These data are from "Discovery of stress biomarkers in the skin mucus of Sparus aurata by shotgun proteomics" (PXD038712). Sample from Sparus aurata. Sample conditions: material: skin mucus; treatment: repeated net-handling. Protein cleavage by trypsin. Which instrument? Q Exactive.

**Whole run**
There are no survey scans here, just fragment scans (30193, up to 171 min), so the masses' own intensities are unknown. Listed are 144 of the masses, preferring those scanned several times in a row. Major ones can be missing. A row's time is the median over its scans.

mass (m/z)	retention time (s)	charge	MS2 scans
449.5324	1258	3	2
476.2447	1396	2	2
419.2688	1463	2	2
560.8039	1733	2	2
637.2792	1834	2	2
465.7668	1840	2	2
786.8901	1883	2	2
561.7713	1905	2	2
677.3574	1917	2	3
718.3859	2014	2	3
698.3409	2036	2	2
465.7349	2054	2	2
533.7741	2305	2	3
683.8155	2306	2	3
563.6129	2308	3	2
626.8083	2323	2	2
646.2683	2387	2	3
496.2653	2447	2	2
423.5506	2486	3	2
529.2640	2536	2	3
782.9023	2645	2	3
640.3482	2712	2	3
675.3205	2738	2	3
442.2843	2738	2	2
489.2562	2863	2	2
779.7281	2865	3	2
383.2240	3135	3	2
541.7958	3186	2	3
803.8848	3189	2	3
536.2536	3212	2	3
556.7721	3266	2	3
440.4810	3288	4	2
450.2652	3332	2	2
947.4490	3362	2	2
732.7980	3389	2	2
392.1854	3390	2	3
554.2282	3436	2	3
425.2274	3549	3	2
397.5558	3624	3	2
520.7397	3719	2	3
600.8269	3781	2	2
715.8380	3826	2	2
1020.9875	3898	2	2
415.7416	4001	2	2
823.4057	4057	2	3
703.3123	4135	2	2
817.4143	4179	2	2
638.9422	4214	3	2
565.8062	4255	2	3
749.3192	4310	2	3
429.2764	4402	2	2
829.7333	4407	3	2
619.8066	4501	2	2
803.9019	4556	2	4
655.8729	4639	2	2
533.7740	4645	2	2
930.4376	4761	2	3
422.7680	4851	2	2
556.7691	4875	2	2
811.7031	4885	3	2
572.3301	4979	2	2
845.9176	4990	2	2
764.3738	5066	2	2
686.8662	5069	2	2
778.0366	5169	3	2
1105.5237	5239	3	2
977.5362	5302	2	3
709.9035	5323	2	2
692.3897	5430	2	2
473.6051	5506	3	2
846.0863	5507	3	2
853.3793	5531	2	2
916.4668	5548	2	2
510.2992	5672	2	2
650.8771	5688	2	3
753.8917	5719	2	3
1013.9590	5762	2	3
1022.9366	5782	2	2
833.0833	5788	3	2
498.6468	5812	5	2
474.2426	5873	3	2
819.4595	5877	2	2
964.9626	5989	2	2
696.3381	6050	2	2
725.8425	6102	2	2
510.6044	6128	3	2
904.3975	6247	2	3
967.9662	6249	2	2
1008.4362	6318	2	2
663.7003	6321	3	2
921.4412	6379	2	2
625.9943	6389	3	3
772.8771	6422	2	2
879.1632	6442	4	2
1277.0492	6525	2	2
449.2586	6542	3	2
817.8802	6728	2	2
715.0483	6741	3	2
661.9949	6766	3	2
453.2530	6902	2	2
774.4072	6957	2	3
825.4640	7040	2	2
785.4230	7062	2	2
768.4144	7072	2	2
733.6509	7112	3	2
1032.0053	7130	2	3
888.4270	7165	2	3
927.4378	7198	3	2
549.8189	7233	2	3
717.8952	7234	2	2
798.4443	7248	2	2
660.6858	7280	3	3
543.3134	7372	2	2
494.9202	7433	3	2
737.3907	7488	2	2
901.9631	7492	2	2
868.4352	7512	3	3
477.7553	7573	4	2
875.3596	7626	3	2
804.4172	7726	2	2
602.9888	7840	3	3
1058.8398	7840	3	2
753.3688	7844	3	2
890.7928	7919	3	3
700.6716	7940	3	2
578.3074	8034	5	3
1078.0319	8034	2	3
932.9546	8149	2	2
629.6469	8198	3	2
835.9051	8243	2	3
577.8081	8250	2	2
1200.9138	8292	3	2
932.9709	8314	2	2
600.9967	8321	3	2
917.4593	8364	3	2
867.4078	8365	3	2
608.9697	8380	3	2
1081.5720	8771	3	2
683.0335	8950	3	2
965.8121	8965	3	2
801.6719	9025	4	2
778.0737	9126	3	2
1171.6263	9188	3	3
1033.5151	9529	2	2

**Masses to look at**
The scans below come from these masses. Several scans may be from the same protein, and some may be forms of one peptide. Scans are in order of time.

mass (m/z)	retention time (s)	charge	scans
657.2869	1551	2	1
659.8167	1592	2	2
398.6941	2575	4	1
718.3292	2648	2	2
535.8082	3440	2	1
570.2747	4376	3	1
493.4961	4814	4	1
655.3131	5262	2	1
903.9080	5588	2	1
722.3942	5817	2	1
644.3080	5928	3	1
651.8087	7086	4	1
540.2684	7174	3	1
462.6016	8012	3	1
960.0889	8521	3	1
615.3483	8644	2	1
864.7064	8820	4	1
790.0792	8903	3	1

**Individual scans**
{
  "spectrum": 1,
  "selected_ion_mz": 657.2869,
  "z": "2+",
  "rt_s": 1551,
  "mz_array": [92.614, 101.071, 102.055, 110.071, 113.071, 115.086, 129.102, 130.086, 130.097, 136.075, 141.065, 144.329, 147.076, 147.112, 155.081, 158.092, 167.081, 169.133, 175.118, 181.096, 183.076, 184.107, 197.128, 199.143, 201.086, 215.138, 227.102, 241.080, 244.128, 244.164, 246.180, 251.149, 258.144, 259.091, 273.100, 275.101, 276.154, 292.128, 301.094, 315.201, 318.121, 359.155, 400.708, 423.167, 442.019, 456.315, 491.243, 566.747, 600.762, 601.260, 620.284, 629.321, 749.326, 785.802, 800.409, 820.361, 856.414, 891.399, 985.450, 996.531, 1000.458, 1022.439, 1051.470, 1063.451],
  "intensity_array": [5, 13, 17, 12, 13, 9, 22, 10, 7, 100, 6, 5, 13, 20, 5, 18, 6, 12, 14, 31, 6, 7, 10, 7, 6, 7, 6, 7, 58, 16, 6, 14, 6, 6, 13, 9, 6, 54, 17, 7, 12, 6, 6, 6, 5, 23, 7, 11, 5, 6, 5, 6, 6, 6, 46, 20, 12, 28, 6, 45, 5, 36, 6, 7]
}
What each peak is:
* 147.112 = y1
* 276.154 = y2
* 491.243 = y5
* 620.284 = y6
* 749.326 = y7
* 820.361 = y8
* 891.399 = y9
* 1022.439 = y10
* 292.128 = b2
* 423.167 = b3
* 129.102 = y1-H2O
* 130.086 = y1-NH3
* 258.144 = y2-H2O
* 566.747 = y11-H2O^2
* 275.101 = b2-NH3
* 101.071 = imm(Q)
* 102.055 = imm(E)
* 136.075 = imm(Y)
Proposed peptide: YQMAAEEGSAEK [0.99]

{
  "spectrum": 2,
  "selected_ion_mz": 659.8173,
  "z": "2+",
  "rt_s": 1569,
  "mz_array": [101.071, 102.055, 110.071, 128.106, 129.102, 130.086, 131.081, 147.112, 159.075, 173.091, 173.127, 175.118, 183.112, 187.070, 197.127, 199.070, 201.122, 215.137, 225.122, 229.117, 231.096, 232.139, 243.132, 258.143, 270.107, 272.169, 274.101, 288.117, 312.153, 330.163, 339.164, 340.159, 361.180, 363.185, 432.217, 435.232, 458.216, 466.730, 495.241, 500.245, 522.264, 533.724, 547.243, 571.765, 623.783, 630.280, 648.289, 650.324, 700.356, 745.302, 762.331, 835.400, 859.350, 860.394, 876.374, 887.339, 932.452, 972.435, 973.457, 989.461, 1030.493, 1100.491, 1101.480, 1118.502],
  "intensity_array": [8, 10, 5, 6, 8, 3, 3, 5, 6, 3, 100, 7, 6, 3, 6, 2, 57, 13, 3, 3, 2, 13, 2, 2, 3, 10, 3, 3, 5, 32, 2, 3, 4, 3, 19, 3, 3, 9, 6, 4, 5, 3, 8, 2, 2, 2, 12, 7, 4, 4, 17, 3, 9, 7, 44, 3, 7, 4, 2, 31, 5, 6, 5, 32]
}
What each peak is:
* 175.118 = y1
* 232.139 = y2
* 361.180 = y3
* 432.217 = y4
* 547.243 = y5
* 648.289 = y6
* 762.331 = y7
* 876.374 = y8
* 989.461 = y9
* 1118.502 = y10
* 201.122 = b2
* 330.163 = b3
* 630.280 = y6-H2O
* 745.302 = y7-NH3
* 859.350 = y8-NH3
* 972.435 = y9-NH3
* 1100.491 = y10-H2O
* 1101.480 = y10-NH3
* 183.112 = b2-H2O
* 312.153 = b3-H2O
* 173.127 = a2
* 159.075 = internal-DA-CO
* 187.070 = internal-DA
* 215.137 = internal-EI-CO
* 225.122 = internal-EI-H2O
* 229.117 = internal-VE
* 243.132 = internal-EI
* 270.107 = internal-TDA-H2O
* 288.117 = internal-TDA
* 102.055 = imm(E)
Proposed peptide: TVEINNTDAEGR [0.90]

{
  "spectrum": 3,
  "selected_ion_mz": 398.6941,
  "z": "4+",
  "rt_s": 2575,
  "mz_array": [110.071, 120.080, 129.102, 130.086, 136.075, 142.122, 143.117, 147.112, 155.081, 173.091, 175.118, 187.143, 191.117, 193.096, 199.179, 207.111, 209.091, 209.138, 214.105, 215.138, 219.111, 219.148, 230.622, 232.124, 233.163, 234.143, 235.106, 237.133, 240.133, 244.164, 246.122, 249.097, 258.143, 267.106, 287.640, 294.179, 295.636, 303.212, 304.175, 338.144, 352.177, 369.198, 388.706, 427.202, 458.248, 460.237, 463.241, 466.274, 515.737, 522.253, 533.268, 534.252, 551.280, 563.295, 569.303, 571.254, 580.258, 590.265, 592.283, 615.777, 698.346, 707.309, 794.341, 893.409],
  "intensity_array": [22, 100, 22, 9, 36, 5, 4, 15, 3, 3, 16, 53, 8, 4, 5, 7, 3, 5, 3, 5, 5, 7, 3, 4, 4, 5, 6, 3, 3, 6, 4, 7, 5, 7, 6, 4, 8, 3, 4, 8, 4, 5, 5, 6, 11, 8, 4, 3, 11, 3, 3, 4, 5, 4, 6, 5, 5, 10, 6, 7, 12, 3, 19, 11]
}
What each peak is:
* 175.118 = y1
* 303.212 = y2
* 463.241 = y3
* 232.124 = y3^2
* 592.283 = y4
* 707.309 = y5
* 794.341 = y6
* 893.409 = y7
* 515.737 = y8^2
* 580.258 = y9^2
* 615.777 = y10^2
* 215.138 = b2
* 287.640 = y4-H2O^2
* 571.254 = y9-H2O^2
* 187.143 = a2
* 191.117 = internal-FA-CO
* 209.138 = internal-HV-CO
* 219.111 = internal-FA
* 237.133 = internal-HV
* 249.097 = internal-EH-H2O
* 267.106 = internal-EH
* 338.144 = internal-AEH
* 110.071 = imm(H)
* 120.080 = imm(F)
Proposed peptide: TIFAEHVSDEC[+57.0215]KR [0.99]

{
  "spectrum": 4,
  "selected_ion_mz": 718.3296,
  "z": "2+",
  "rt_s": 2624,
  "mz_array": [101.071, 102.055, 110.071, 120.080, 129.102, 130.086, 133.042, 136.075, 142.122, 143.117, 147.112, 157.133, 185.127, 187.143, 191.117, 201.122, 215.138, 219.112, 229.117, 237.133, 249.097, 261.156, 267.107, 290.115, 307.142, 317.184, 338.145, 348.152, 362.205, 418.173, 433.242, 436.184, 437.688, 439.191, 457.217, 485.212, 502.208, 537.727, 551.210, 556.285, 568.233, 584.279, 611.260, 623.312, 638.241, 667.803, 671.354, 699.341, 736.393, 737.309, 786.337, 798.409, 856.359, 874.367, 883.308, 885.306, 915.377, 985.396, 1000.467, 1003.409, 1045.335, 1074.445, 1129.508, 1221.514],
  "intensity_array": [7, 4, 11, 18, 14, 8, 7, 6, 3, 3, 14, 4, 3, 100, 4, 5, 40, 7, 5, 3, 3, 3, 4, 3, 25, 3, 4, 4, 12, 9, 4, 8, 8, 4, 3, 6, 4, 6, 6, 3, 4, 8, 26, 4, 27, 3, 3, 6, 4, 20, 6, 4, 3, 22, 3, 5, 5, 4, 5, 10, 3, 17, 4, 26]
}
Against scan 3, this peptide measures about 156.10 Da lighter. Shared peaks include scan 3's b2. Moved by the same mass: scan 3's y2 to 147.112 (y1 here), y3 to 307.142 (y2 here), y4 to 436.184 (y3 here), y5 to 551.210 (y4 here), y6 to 638.241 (y5 here).
What each peak is:
* 147.112 = y1
* 307.142 = y2
* 436.184 = y3
* 551.210 = y4
* 638.241 = y5
* 737.309 = y6
* 874.367 = y7
* 437.688 = y7^2
* 1003.409 = y8
* 502.208 = y8^2
* 1074.445 = y9
* 537.727 = y9^2
* 1221.514 = y10
* 611.260 = y10^2
* 667.803 = y11^2
* 215.138 = b2
* 362.205 = b3
* 433.242 = b4
* 699.341 = b6
* 798.409 = b7
* 1000.467 = b9
* 1129.508 = b10
* 129.102 = y1-H2O
* 130.086 = y1-NH3
* 290.115 = y2-NH3
* 418.173 = y3-H2O
* 856.359 = y7-H2O
* 985.396 = y8-H2O
* 187.143 = a2
* 191.117 = internal-FA-CO
* 219.112 = internal-FA
* 237.133 = internal-HV
* 249.097 = internal-EH-H2O
* 261.156 = internal-IF
* 267.107 = internal-EH
* 338.145 = internal-AEH
* 348.152 = internal-FAE
* 439.191 = internal-HVSD
* 485.212 = internal-FAEH
* 102.055 = imm(E)
* 110.071 = imm(H)
* 120.080 = imm(F)
* 133.042 = imm(C(cam))
Proposed peptide: TIFAEHVSDEC[+57.0215]K [0.99]

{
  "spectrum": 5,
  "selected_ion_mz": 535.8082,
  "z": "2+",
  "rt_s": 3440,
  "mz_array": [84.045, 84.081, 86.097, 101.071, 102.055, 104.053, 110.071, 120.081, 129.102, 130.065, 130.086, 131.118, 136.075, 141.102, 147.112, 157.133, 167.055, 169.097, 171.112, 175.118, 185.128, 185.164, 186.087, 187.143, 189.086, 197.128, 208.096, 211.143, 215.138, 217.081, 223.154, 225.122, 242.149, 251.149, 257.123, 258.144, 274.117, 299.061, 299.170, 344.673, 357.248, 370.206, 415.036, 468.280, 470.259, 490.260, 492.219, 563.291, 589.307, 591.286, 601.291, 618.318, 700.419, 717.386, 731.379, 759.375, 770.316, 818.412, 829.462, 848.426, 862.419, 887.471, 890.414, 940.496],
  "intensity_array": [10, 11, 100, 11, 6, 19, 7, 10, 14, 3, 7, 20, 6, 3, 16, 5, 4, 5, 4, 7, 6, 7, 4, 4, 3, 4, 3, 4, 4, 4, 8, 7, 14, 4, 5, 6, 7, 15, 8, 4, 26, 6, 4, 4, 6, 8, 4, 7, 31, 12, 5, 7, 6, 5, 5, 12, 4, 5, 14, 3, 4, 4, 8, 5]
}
What each peak is:
* 147.112 = y1
* 357.248 = y3
* 700.419 = y6
* 829.462 = y7
* 242.149 = b2
* 129.102 = y1-H2O
* 130.086 = y1-NH3
* 468.280 = y4-H2O
* 940.496 = y8-NH3
* 470.259 = y8-H2O^2
* 225.122 = b2-NH3
* 84.045 = imm(E-H2O)
* 84.081 = imm(K-NH3)
* 86.097 = imm(L/I)
* 101.071 = imm(Q)
* 102.055 = imm(E)
Proposed peptide: LQETLEPLK [0.99]

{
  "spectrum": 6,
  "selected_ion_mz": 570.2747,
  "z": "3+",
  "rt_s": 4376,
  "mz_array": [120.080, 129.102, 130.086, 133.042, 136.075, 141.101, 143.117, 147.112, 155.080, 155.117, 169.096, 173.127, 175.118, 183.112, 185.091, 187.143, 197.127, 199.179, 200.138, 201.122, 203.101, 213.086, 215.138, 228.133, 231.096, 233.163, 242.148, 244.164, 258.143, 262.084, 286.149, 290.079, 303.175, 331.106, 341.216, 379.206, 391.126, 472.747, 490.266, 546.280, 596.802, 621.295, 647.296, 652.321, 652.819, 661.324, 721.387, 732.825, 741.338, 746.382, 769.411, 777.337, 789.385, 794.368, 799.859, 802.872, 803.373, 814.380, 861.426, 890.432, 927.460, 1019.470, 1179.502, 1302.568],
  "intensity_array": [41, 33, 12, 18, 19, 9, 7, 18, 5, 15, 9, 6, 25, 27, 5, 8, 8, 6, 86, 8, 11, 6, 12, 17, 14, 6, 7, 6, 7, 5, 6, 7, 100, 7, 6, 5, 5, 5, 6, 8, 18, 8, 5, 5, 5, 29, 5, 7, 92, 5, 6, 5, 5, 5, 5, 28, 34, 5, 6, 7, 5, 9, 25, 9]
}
What each peak is:
* 175.118 = y1
* 303.175 = y2
* 472.747 = y7^2
* 546.280 = y8^2
* 596.802 = y9^2
* 661.324 = y10^2
* 741.338 = y11^2
* 228.133 = b2
* 286.149 = y2-NH3
* 814.380 = y6-NH3
* 927.460 = y7-NH3
* 652.321 = y10-H2O^2
* 732.825 = y11-NH3^2
* 200.138 = a2
* 203.101 = internal-ET-CO
* 213.086 = internal-ET-H2O
* 231.096 = internal-ET
* 242.148 = internal-LQ
* 262.084 = internal-C[+57.0215]E-CO
* 290.079 = internal-C[+57.0215]E
* 391.126 = internal-C[+57.0215]ET
* 490.266 = internal-TFLQ
* 120.080 = imm(F)
* 133.042 = imm(C(cam))
* 652.819 = y10-H2O^2 M+1
Proposed peptide: NLC[+57.0215]ETFLQERDQR [0.99]

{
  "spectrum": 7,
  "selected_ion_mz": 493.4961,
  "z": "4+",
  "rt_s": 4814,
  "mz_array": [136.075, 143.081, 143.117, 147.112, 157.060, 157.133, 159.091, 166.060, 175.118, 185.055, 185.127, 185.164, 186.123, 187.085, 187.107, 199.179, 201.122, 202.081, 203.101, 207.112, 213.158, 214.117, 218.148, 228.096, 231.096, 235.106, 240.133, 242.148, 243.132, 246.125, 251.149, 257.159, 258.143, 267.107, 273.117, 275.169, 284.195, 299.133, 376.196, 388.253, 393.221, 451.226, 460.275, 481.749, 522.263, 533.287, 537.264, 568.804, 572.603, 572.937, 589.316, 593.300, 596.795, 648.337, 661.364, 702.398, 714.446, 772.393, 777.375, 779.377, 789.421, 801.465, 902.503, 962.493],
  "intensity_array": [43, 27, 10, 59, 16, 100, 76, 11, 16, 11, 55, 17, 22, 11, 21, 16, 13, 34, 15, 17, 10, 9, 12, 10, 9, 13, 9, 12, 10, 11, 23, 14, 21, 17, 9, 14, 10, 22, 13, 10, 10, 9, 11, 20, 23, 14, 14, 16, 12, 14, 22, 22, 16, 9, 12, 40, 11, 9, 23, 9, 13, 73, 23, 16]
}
What each peak is:
* 147.112 = y1
* 275.169 = y2
* 388.253 = y3
* 648.337 = y5
* 777.375 = y6
* 962.493 = y8
* 481.749 = y8^2
* 596.795 = y10^2
* 572.603 = y14^3
* 143.081 = b2
* 393.221 = b4
* 522.263 = b5
* 593.300 = b6
* 779.377 = b7
* 257.159 = y2-H2O
* 258.143 = y2-NH3
* 537.264 = y9-H2O^2
* 451.226 = internal-AIHE
* 159.091 = imm(W)
* 572.937 = y14^3 M+1
Proposed peptide: AAIHEAWTEGKEEMLQK [0.99]
Looks chimeric with: SNAAAYLQHLTYK, charge 3, m/z 493.92; its peaks: b2 202.081, b3 273.117, y5 661.364, y6 789.421, y7 902.503

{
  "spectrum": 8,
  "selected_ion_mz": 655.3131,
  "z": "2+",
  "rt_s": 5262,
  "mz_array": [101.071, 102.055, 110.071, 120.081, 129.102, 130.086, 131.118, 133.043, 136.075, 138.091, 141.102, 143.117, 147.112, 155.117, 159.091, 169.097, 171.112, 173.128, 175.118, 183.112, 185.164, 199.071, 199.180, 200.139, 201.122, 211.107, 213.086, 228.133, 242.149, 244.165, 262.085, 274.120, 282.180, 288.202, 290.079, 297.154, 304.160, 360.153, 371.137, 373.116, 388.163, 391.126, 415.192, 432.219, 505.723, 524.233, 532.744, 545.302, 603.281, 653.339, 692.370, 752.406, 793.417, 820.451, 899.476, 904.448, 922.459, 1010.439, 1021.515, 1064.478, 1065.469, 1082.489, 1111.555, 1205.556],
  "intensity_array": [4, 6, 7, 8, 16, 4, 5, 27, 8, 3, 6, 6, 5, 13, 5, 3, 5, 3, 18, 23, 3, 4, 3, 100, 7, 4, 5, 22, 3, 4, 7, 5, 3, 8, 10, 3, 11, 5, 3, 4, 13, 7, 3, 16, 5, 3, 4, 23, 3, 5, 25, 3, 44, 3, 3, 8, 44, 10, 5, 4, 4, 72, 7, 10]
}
What each peak is:
* 175.118 = y1
* 304.160 = y2
* 432.219 = y3
* 545.302 = y4
* 692.370 = y5
* 793.417 = y6
* 922.459 = y7
* 1082.489 = y8
* 228.133 = b2
* 388.163 = b3
* 415.192 = y3-NH3
* 904.448 = y7-H2O
* 1064.478 = y8-H2O
* 1065.469 = y8-NH3
* 532.744 = y8-H2O^2
* 211.107 = b2-NH3
* 371.137 = b3-NH3
* 200.139 = a2
* 242.149 = internal-LQ
* 262.085 = internal-C[+57.0215]E-CO
* 274.120 = internal-LC[+57.0215]
* 290.079 = internal-C[+57.0215]E
* 373.116 = internal-C[+57.0215]ET-H2O
* 391.126 = internal-C[+57.0215]ET
* 101.071 = imm(Q)
* 102.055 = imm(E)
* 120.081 = imm(F)
* 133.043 = imm(C(cam))
Proposed peptide: NLC[+57.0215]ETFLQER [0.99]

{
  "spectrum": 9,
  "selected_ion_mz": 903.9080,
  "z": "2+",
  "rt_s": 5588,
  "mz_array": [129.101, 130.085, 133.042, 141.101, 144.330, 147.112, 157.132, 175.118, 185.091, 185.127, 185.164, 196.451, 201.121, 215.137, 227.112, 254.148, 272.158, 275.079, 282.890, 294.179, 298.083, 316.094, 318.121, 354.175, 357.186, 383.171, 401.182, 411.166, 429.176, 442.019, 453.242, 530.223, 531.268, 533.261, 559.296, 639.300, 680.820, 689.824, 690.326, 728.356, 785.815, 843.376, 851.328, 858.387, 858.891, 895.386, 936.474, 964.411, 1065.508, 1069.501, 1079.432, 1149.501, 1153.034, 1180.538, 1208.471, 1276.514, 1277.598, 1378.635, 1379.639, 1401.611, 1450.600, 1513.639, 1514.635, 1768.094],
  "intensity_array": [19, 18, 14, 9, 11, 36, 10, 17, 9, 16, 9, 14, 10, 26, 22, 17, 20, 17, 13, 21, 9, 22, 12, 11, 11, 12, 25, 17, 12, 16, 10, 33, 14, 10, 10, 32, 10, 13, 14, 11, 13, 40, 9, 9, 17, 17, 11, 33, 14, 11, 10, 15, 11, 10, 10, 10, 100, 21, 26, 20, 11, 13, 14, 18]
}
What each peak is:
* 175.118 = y1
* 531.268 = y4
* 851.328 = y6
* 964.411 = y7
* 1079.432 = y8
* 1208.471 = y9
* 1450.600 = y11
* 357.186 = b3
* 728.356 = b6
* 843.376 = b7
* 1276.514 = b10
* 318.121 = y2-NH3
* 453.242 = b4-NH3
* 895.386 = precursor-NH3^2
* 133.042 = imm(C(cam))
Proposed peptide: [+42.0106]-ASRLEEDLC[+57.0215]C[+57.0215]PVC[+57.0215]R [0.90]

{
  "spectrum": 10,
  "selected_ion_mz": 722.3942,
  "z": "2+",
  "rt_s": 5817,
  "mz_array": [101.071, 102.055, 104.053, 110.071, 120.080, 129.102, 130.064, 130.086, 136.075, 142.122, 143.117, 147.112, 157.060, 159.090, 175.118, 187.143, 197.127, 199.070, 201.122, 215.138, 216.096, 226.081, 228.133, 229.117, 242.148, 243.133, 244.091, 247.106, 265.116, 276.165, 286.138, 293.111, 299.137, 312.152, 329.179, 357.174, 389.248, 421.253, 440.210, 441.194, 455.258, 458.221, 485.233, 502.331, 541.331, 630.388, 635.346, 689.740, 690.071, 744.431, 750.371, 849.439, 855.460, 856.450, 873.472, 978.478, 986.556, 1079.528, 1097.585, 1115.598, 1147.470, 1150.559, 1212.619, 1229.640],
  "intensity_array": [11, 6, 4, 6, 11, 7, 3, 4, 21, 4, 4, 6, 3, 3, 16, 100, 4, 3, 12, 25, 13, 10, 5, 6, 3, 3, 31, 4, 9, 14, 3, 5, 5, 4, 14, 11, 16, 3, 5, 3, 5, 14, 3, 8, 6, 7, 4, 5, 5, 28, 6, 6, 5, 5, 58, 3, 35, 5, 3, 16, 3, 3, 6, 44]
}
What each peak is:
* 175.118 = y1
* 276.165 = y2
* 389.248 = y3
* 502.331 = y4
* 630.388 = y5
* 744.431 = y6
* 873.472 = y7
* 986.556 = y8
* 1115.598 = y9
* 1229.640 = y10
* 215.138 = b2
* 329.179 = b3
* 458.221 = b4
* 855.460 = y7-H2O
* 856.450 = y7-NH3
* 1097.585 = y9-H2O
* 1212.619 = y10-NH3
* 197.127 = b2-H2O
* 312.152 = b3-NH3
* 440.210 = b4-H2O
* 441.194 = b4-NH3
* 187.143 = a2
* 216.096 = internal-NE-CO
* 226.081 = internal-NE-H2O
* 228.133 = internal-IN
* 242.148 = internal-QI
* 243.133 = internal-EI
* 244.091 = internal-NE
* 357.174 = internal-INE
* 485.233 = internal-IENQ
* 101.071 = imm(Q)
* 102.055 = imm(E)
Proposed peptide: TINEIENQILTR [0.99]

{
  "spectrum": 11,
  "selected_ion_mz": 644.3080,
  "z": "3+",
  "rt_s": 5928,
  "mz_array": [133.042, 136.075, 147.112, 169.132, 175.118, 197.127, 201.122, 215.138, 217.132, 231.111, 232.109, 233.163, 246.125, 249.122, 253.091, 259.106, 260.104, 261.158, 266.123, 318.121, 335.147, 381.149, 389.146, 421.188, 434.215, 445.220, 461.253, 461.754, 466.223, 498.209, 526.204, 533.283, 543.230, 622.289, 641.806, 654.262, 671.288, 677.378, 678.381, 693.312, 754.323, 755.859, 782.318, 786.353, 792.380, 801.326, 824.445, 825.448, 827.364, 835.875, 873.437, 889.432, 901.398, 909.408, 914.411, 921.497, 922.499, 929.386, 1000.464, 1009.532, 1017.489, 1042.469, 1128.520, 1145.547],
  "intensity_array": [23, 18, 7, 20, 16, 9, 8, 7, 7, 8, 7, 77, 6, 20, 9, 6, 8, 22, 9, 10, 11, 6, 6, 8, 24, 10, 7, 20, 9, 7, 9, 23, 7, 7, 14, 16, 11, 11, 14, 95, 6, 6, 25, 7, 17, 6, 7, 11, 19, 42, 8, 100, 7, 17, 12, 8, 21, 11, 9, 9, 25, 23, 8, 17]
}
What each peak is:
* 175.118 = y1
* 335.147 = y2
* 434.215 = y3
* 533.283 = y4
* 693.312 = y5
* 792.380 = y6
* 889.432 = y7
* 445.220 = y7^2
* 1017.489 = y8
* 1145.547 = y9
* 641.806 = y10^2
* 755.859 = y12^2
* 835.875 = y13^2
* 909.408 = y14^2
* 261.158 = b2
* 421.188 = b3
* 786.353 = b6
* 914.411 = b7
* 1042.469 = b8
* 318.121 = y2-NH3
* 1000.464 = y8-NH3
* 1128.520 = y9-NH3
* 827.364 = y13-NH3^2
* 233.163 = a2
* 169.132 = internal-PV-CO
* 197.127 = internal-PV
* 232.109 = internal-VC[+57.0215]-CO
* 253.091 = internal-DH
* 260.104 = internal-VC[+57.0215]
* 266.123 = internal-HQ
* 381.149 = internal-DHQ
* 389.146 = internal-C[+57.0215]LD
* 526.204 = internal-C[+57.0215]LDH
* 133.042 = imm(C(cam))
Proposed peptide: LFC[+57.0215]LDHQQPVC[+57.0215]VVC[+57.0215]R [0.99]

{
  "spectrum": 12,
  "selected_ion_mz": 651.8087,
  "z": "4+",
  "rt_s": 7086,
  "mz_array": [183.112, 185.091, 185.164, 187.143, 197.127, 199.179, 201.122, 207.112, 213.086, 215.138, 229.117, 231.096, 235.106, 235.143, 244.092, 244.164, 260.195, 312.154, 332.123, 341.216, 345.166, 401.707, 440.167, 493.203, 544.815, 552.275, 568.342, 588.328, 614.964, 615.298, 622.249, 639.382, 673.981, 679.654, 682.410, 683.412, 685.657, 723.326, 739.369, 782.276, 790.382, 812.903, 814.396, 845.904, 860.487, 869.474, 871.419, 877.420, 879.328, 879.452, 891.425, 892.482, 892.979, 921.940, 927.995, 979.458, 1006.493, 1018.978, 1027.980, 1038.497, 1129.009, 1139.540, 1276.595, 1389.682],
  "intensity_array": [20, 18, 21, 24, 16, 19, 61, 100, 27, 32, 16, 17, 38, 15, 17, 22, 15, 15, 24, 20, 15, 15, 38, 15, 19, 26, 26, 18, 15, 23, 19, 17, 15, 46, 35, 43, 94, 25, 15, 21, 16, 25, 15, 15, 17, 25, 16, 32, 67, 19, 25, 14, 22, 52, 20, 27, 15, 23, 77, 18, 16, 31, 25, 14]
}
What each peak is:
* 552.275 = y4
* 790.382 = y6
* 891.425 = y7
* 1038.497 = y8
* 1139.540 = y9
* 1276.595 = y10
* 1389.682 = y11
* 814.396 = y13^2
* 871.419 = y14^2
* 921.940 = y15^2
* 614.964 = y15^3
* 979.458 = y16^2
* 1027.980 = y17^2
* 685.657 = y17^3
* 1129.009 = y19^2
* 201.122 = b2
* 1018.978 = y17-H2O^2
* 183.112 = b2-H2O
* 615.298 = y15^3 M+1
Proposed peptide: LSFSDPDTNTHLHTFTHTFTER [0.98]

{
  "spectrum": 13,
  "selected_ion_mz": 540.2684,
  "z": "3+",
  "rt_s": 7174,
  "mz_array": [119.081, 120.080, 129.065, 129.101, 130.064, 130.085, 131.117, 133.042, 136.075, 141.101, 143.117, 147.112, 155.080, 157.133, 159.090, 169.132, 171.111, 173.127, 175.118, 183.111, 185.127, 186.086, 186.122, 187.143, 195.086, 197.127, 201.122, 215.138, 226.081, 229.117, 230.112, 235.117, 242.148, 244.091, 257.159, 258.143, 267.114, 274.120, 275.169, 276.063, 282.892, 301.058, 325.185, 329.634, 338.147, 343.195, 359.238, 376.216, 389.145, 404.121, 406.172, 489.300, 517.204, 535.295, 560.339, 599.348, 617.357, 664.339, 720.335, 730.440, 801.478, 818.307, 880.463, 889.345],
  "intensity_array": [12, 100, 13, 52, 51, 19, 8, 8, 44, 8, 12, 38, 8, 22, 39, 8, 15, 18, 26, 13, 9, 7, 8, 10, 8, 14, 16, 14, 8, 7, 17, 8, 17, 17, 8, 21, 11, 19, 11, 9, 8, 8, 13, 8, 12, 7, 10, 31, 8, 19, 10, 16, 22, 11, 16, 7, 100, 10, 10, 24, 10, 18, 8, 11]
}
What each peak is:
* 147.112 = y1
* 275.169 = y2
* 376.216 = y3
* 489.300 = y4
* 560.339 = y5
* 617.357 = y6
* 730.440 = y7
* 801.478 = y8
* 274.120 = b2
* 389.145 = b3
* 517.204 = b4
* 818.307 = b6
* 889.345 = b7
* 129.101 = y1-H2O
* 130.085 = y1-NH3
* 257.159 = y2-H2O
* 258.143 = y2-NH3
* 599.348 = y6-H2O
* 242.148 = internal-ALG
* 325.185 = internal-LTQ-H2O
* 343.195 = internal-LTQ
* 404.121 = internal-C[+57.0215]DQ
* 133.042 = imm(C(cam))
* 159.090 = imm(W)
Proposed peptide: IC[+57.0215]DQWDALGALTQK [0.99]

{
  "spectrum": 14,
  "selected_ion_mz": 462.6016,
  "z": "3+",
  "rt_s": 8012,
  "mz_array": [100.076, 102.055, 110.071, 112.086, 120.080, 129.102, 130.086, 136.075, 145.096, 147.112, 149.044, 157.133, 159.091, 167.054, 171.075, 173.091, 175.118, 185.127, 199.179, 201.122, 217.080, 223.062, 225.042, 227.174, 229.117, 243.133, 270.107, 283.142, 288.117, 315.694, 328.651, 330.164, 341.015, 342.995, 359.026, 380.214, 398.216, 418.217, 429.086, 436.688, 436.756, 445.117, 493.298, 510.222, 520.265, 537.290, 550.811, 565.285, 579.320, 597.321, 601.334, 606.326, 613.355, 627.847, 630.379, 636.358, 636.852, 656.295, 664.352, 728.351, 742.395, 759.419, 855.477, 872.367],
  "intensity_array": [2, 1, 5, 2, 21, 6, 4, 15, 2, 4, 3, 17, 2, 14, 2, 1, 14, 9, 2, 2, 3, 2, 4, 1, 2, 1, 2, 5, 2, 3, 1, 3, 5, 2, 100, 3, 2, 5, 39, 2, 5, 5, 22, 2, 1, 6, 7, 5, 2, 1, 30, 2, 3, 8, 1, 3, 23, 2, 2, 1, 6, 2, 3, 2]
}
What each peak is:
* 175.118 = y1
* 630.379 = y4
* 315.694 = y4^2
* 759.419 = y5
* 380.214 = y5^2
* 436.756 = y6^2
* 493.298 = y7^2
* 550.811 = y8^2
* 601.334 = y9^2
* 636.852 = y10^2
* 185.127 = b2
* 613.355 = y4-NH3
* 742.395 = y5-NH3
* 855.477 = y6-NH3
* 627.847 = y10-H2O^2
* 157.133 = a2
* 270.107 = internal-ATD-H2O
* 288.117 = internal-ATD
* 330.164 = internal-TDL
* 102.055 = imm(E)
* 112.086 = imm(R-NH3)
* 159.091 = imm(W)
Proposed peptide: LATDLLEWIRR [0.95]

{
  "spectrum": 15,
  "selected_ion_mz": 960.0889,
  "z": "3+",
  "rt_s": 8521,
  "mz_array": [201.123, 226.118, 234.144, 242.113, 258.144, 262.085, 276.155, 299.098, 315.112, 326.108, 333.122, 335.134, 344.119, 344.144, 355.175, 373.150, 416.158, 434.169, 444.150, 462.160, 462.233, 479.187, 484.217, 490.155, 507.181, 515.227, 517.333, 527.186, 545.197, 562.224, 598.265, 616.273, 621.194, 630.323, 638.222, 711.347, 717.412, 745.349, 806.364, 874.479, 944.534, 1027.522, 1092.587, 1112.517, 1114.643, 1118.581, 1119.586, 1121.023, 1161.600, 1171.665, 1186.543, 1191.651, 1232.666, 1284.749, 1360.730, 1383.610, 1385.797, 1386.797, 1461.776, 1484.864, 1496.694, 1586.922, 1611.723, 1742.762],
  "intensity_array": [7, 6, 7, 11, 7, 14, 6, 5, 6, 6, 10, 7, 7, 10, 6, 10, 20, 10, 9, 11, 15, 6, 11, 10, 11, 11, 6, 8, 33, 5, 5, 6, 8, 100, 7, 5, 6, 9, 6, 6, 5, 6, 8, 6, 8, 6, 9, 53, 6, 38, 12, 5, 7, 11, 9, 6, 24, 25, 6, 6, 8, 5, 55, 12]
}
What each peak is:
* 276.155 = y2
* 462.233 = y3
* 630.323 = y5
* 745.349 = y6
* 1121.023 = y18^2
* 1186.543 = y19^2
* 344.119 = b4
* 507.181 = b5
* 638.222 = b6
* 258.144 = y2-H2O
* 1112.517 = y18-NH3^2
* 326.108 = b4-H2O
* 490.155 = b5-NH3
* 621.194 = b6-NH3
* 479.187 = a5
* 335.134 = internal-GNY
* 355.175 = internal-PAW
* 484.217 = internal-PAWE
Proposed peptide: GDGNYMPQEDDWDRDLLLDPAWEK [0.90]

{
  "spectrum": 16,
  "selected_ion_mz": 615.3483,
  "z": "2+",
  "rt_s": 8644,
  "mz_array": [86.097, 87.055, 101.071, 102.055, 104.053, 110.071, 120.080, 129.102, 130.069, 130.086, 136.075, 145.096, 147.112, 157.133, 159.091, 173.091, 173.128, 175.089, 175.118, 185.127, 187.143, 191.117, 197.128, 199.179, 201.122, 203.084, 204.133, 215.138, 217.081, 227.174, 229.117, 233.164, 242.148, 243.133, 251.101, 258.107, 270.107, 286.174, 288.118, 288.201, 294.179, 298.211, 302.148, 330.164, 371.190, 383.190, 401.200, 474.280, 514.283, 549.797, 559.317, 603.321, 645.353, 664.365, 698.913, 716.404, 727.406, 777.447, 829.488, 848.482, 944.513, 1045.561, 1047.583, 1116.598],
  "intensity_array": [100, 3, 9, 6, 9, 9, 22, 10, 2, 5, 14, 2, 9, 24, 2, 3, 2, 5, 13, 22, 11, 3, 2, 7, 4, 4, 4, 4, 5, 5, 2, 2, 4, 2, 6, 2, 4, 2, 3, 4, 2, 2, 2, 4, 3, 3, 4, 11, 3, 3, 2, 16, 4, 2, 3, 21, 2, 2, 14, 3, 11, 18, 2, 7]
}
Relative to scan 14, the neutral mass is about 156.10 Da lighter. The peaks in common include that scan's b2 and y1. Shifted by that mass: scan 14's y4 to 474.280 (y3 here), y5 to 603.321 (y4 here).
What each peak is:
* 175.118 = y1
* 288.201 = y2
* 474.280 = y3
* 603.321 = y4
* 716.404 = y5
* 829.488 = y6
* 944.513 = y7
* 1045.561 = y8
* 1116.598 = y9
* 185.127 = b2
* 286.174 = b3
* 401.200 = b4
* 514.283 = b5
* 549.797 = y9-H2O^2
* 383.190 = b4-H2O
* 157.133 = a2
* 145.096 = internal-AT-CO
* 173.091 = internal-AT
* 199.179 = internal-LL-CO
* 201.122 = internal-DL-CO
* 215.138 = internal-LE-CO
* 217.081 = internal-TD
* 227.174 = internal-LL
* 229.117 = internal-DL
* 243.133 = internal-LE
* 270.107 = internal-ATD-H2O
* 288.118 = internal-ATD
* 330.164 = internal-TDL
* 86.097 = imm(L/I)
* 102.055 = imm(E)
* 159.091 = imm(W)
Proposed peptide: LATDLLEWIR [0.99]

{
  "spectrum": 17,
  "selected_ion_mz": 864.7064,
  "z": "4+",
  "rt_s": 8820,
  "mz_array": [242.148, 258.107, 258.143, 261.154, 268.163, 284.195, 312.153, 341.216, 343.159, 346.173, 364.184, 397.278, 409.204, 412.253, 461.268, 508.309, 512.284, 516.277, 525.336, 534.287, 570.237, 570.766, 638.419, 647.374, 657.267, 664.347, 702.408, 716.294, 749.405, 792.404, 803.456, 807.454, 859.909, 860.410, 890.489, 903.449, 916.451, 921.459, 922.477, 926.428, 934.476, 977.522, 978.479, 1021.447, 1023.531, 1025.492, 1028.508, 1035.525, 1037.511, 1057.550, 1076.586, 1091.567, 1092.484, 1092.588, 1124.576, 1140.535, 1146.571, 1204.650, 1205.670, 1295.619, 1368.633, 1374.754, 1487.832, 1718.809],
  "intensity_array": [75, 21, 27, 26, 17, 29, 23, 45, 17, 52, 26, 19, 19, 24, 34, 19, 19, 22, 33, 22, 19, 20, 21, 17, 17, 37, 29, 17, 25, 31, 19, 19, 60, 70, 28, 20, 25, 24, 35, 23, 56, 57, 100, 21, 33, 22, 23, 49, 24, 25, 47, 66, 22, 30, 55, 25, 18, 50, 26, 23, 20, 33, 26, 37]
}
What each peak is:
* 261.154 = y2
* 461.268 = y4
* 702.408 = y7
* 803.456 = y8
* 890.489 = y9
* 977.522 = y10
* 1076.586 = y11
* 341.216 = b3
* 525.336 = b5
* 508.309 = b5-NH3
Proposed peptide: NILIATGSEVTPFPGIPVDEESIVSSTGALSLNK [0.90]

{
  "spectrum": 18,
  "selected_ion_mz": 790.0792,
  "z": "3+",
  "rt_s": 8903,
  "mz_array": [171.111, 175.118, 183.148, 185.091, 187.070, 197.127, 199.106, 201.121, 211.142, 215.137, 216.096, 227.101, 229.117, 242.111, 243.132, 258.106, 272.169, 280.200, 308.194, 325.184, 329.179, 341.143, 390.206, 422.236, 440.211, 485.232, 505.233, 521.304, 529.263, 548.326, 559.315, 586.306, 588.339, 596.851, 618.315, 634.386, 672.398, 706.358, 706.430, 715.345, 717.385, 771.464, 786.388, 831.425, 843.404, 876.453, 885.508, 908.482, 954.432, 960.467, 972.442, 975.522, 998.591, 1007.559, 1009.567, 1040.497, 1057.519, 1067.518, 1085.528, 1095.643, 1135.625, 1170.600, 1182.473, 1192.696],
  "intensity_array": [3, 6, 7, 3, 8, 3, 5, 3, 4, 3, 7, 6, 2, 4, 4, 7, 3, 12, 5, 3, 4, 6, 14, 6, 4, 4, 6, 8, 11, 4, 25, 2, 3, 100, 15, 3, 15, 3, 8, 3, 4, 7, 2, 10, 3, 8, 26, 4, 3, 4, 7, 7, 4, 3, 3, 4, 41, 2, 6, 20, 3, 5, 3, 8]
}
What each peak is:
* 175.118 = y1
* 390.206 = y4
* 505.233 = y5
* 618.315 = y6
* 717.385 = y7
* 831.425 = y8
* 960.467 = y9
* 1057.519 = y10
* 529.263 = y10^2
* 1170.600 = y11
* 187.070 = b2
* 258.106 = b3
* 843.404 = b8
* 972.442 = b9
* 1085.528 = b10
* 1040.497 = y10-NH3
* 954.432 = b9-H2O
* 1067.518 = b10-H2O
* 216.096 = internal-GSA
* 341.143 = internal-PEN
* 440.211 = internal-PENV
Proposed peptide: GEALTEEIELLLPENVIDGSAR [0.99]

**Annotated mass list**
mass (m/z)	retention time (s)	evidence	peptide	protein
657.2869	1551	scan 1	YQMAAEEGSAEK	lima1a
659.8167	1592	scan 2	TVEINNTDAEGR	NPEPL1
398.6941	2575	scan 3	TIFAEHVSDEC[+57.0215]KR	RPL3
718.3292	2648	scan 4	TIFAEHVSDEC[+57.0215]K	RPL3
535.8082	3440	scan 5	LQETLEPLK	Uncharacterized protein (A0A671W8I2)
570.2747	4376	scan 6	NLC[+57.0215]ETFLQERDQR	Uncharacterized protein (A0A671W8I2)
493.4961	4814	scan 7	AAIHEAWTEGKEEMLQK	ACTN1
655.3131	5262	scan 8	NLC[+57.0215]ETFLQER	Uncharacterized protein (A0A671W8I2)
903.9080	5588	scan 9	[+42.0106]-ASRLEEDLC[+57.0215]C[+57.0215]PVC[+57.0215]R	a variant or close relative of Uncharacterized protein (A0A671W8I2)
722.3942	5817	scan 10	TINEIENQILTR	ACTN1
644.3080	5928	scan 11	LFC[+57.0215]LDHQQPVC[+57.0215]VVC[+57.0215]R	Uncharacterized protein (A0A671W8I2)
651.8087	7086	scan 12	LSFSDPDTNTHLHTFTHTFTER	Uncharacterized protein (A0A671W8I2)
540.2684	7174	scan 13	IC[+57.0215]DQWDALGALTQK	ACTN1
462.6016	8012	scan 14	LATDLLEWIRR	ACTN1
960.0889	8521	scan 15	GDGNYMPQEDDWDRDLLLDPAWEK	ACTN1
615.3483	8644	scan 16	LATDLLEWIR	ACTN1
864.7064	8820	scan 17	NILIATGSEVTPFPGIPVDEESIVSSTGALSLNK	DLD
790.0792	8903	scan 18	GEALTEEIELLLPENVIDGSAR	Alpha-2-macroglobulin domain-containing protein (A0A671V1M2)

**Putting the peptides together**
- Scans 3 and 4: 2 peptides of Large ribosomal subunit protein uL3 (RPL3, A0A671X145). These scans cover residues 116-128 of its 415 residues.
- Scans 5, 6, 8, 9, 11 and 12: 6 peptides of Uncharacterized protein (A0A671W8I2) or of its close relatives.
- Scans 7, 10, 13, 14, 15 and 16: 6 peptides of Actinin, alpha 1 (ACTN1, A0A671YEA6). These scans cover residues 8-31, 282-292, 403-419, 479-492 and 727-738 of its 914 residues.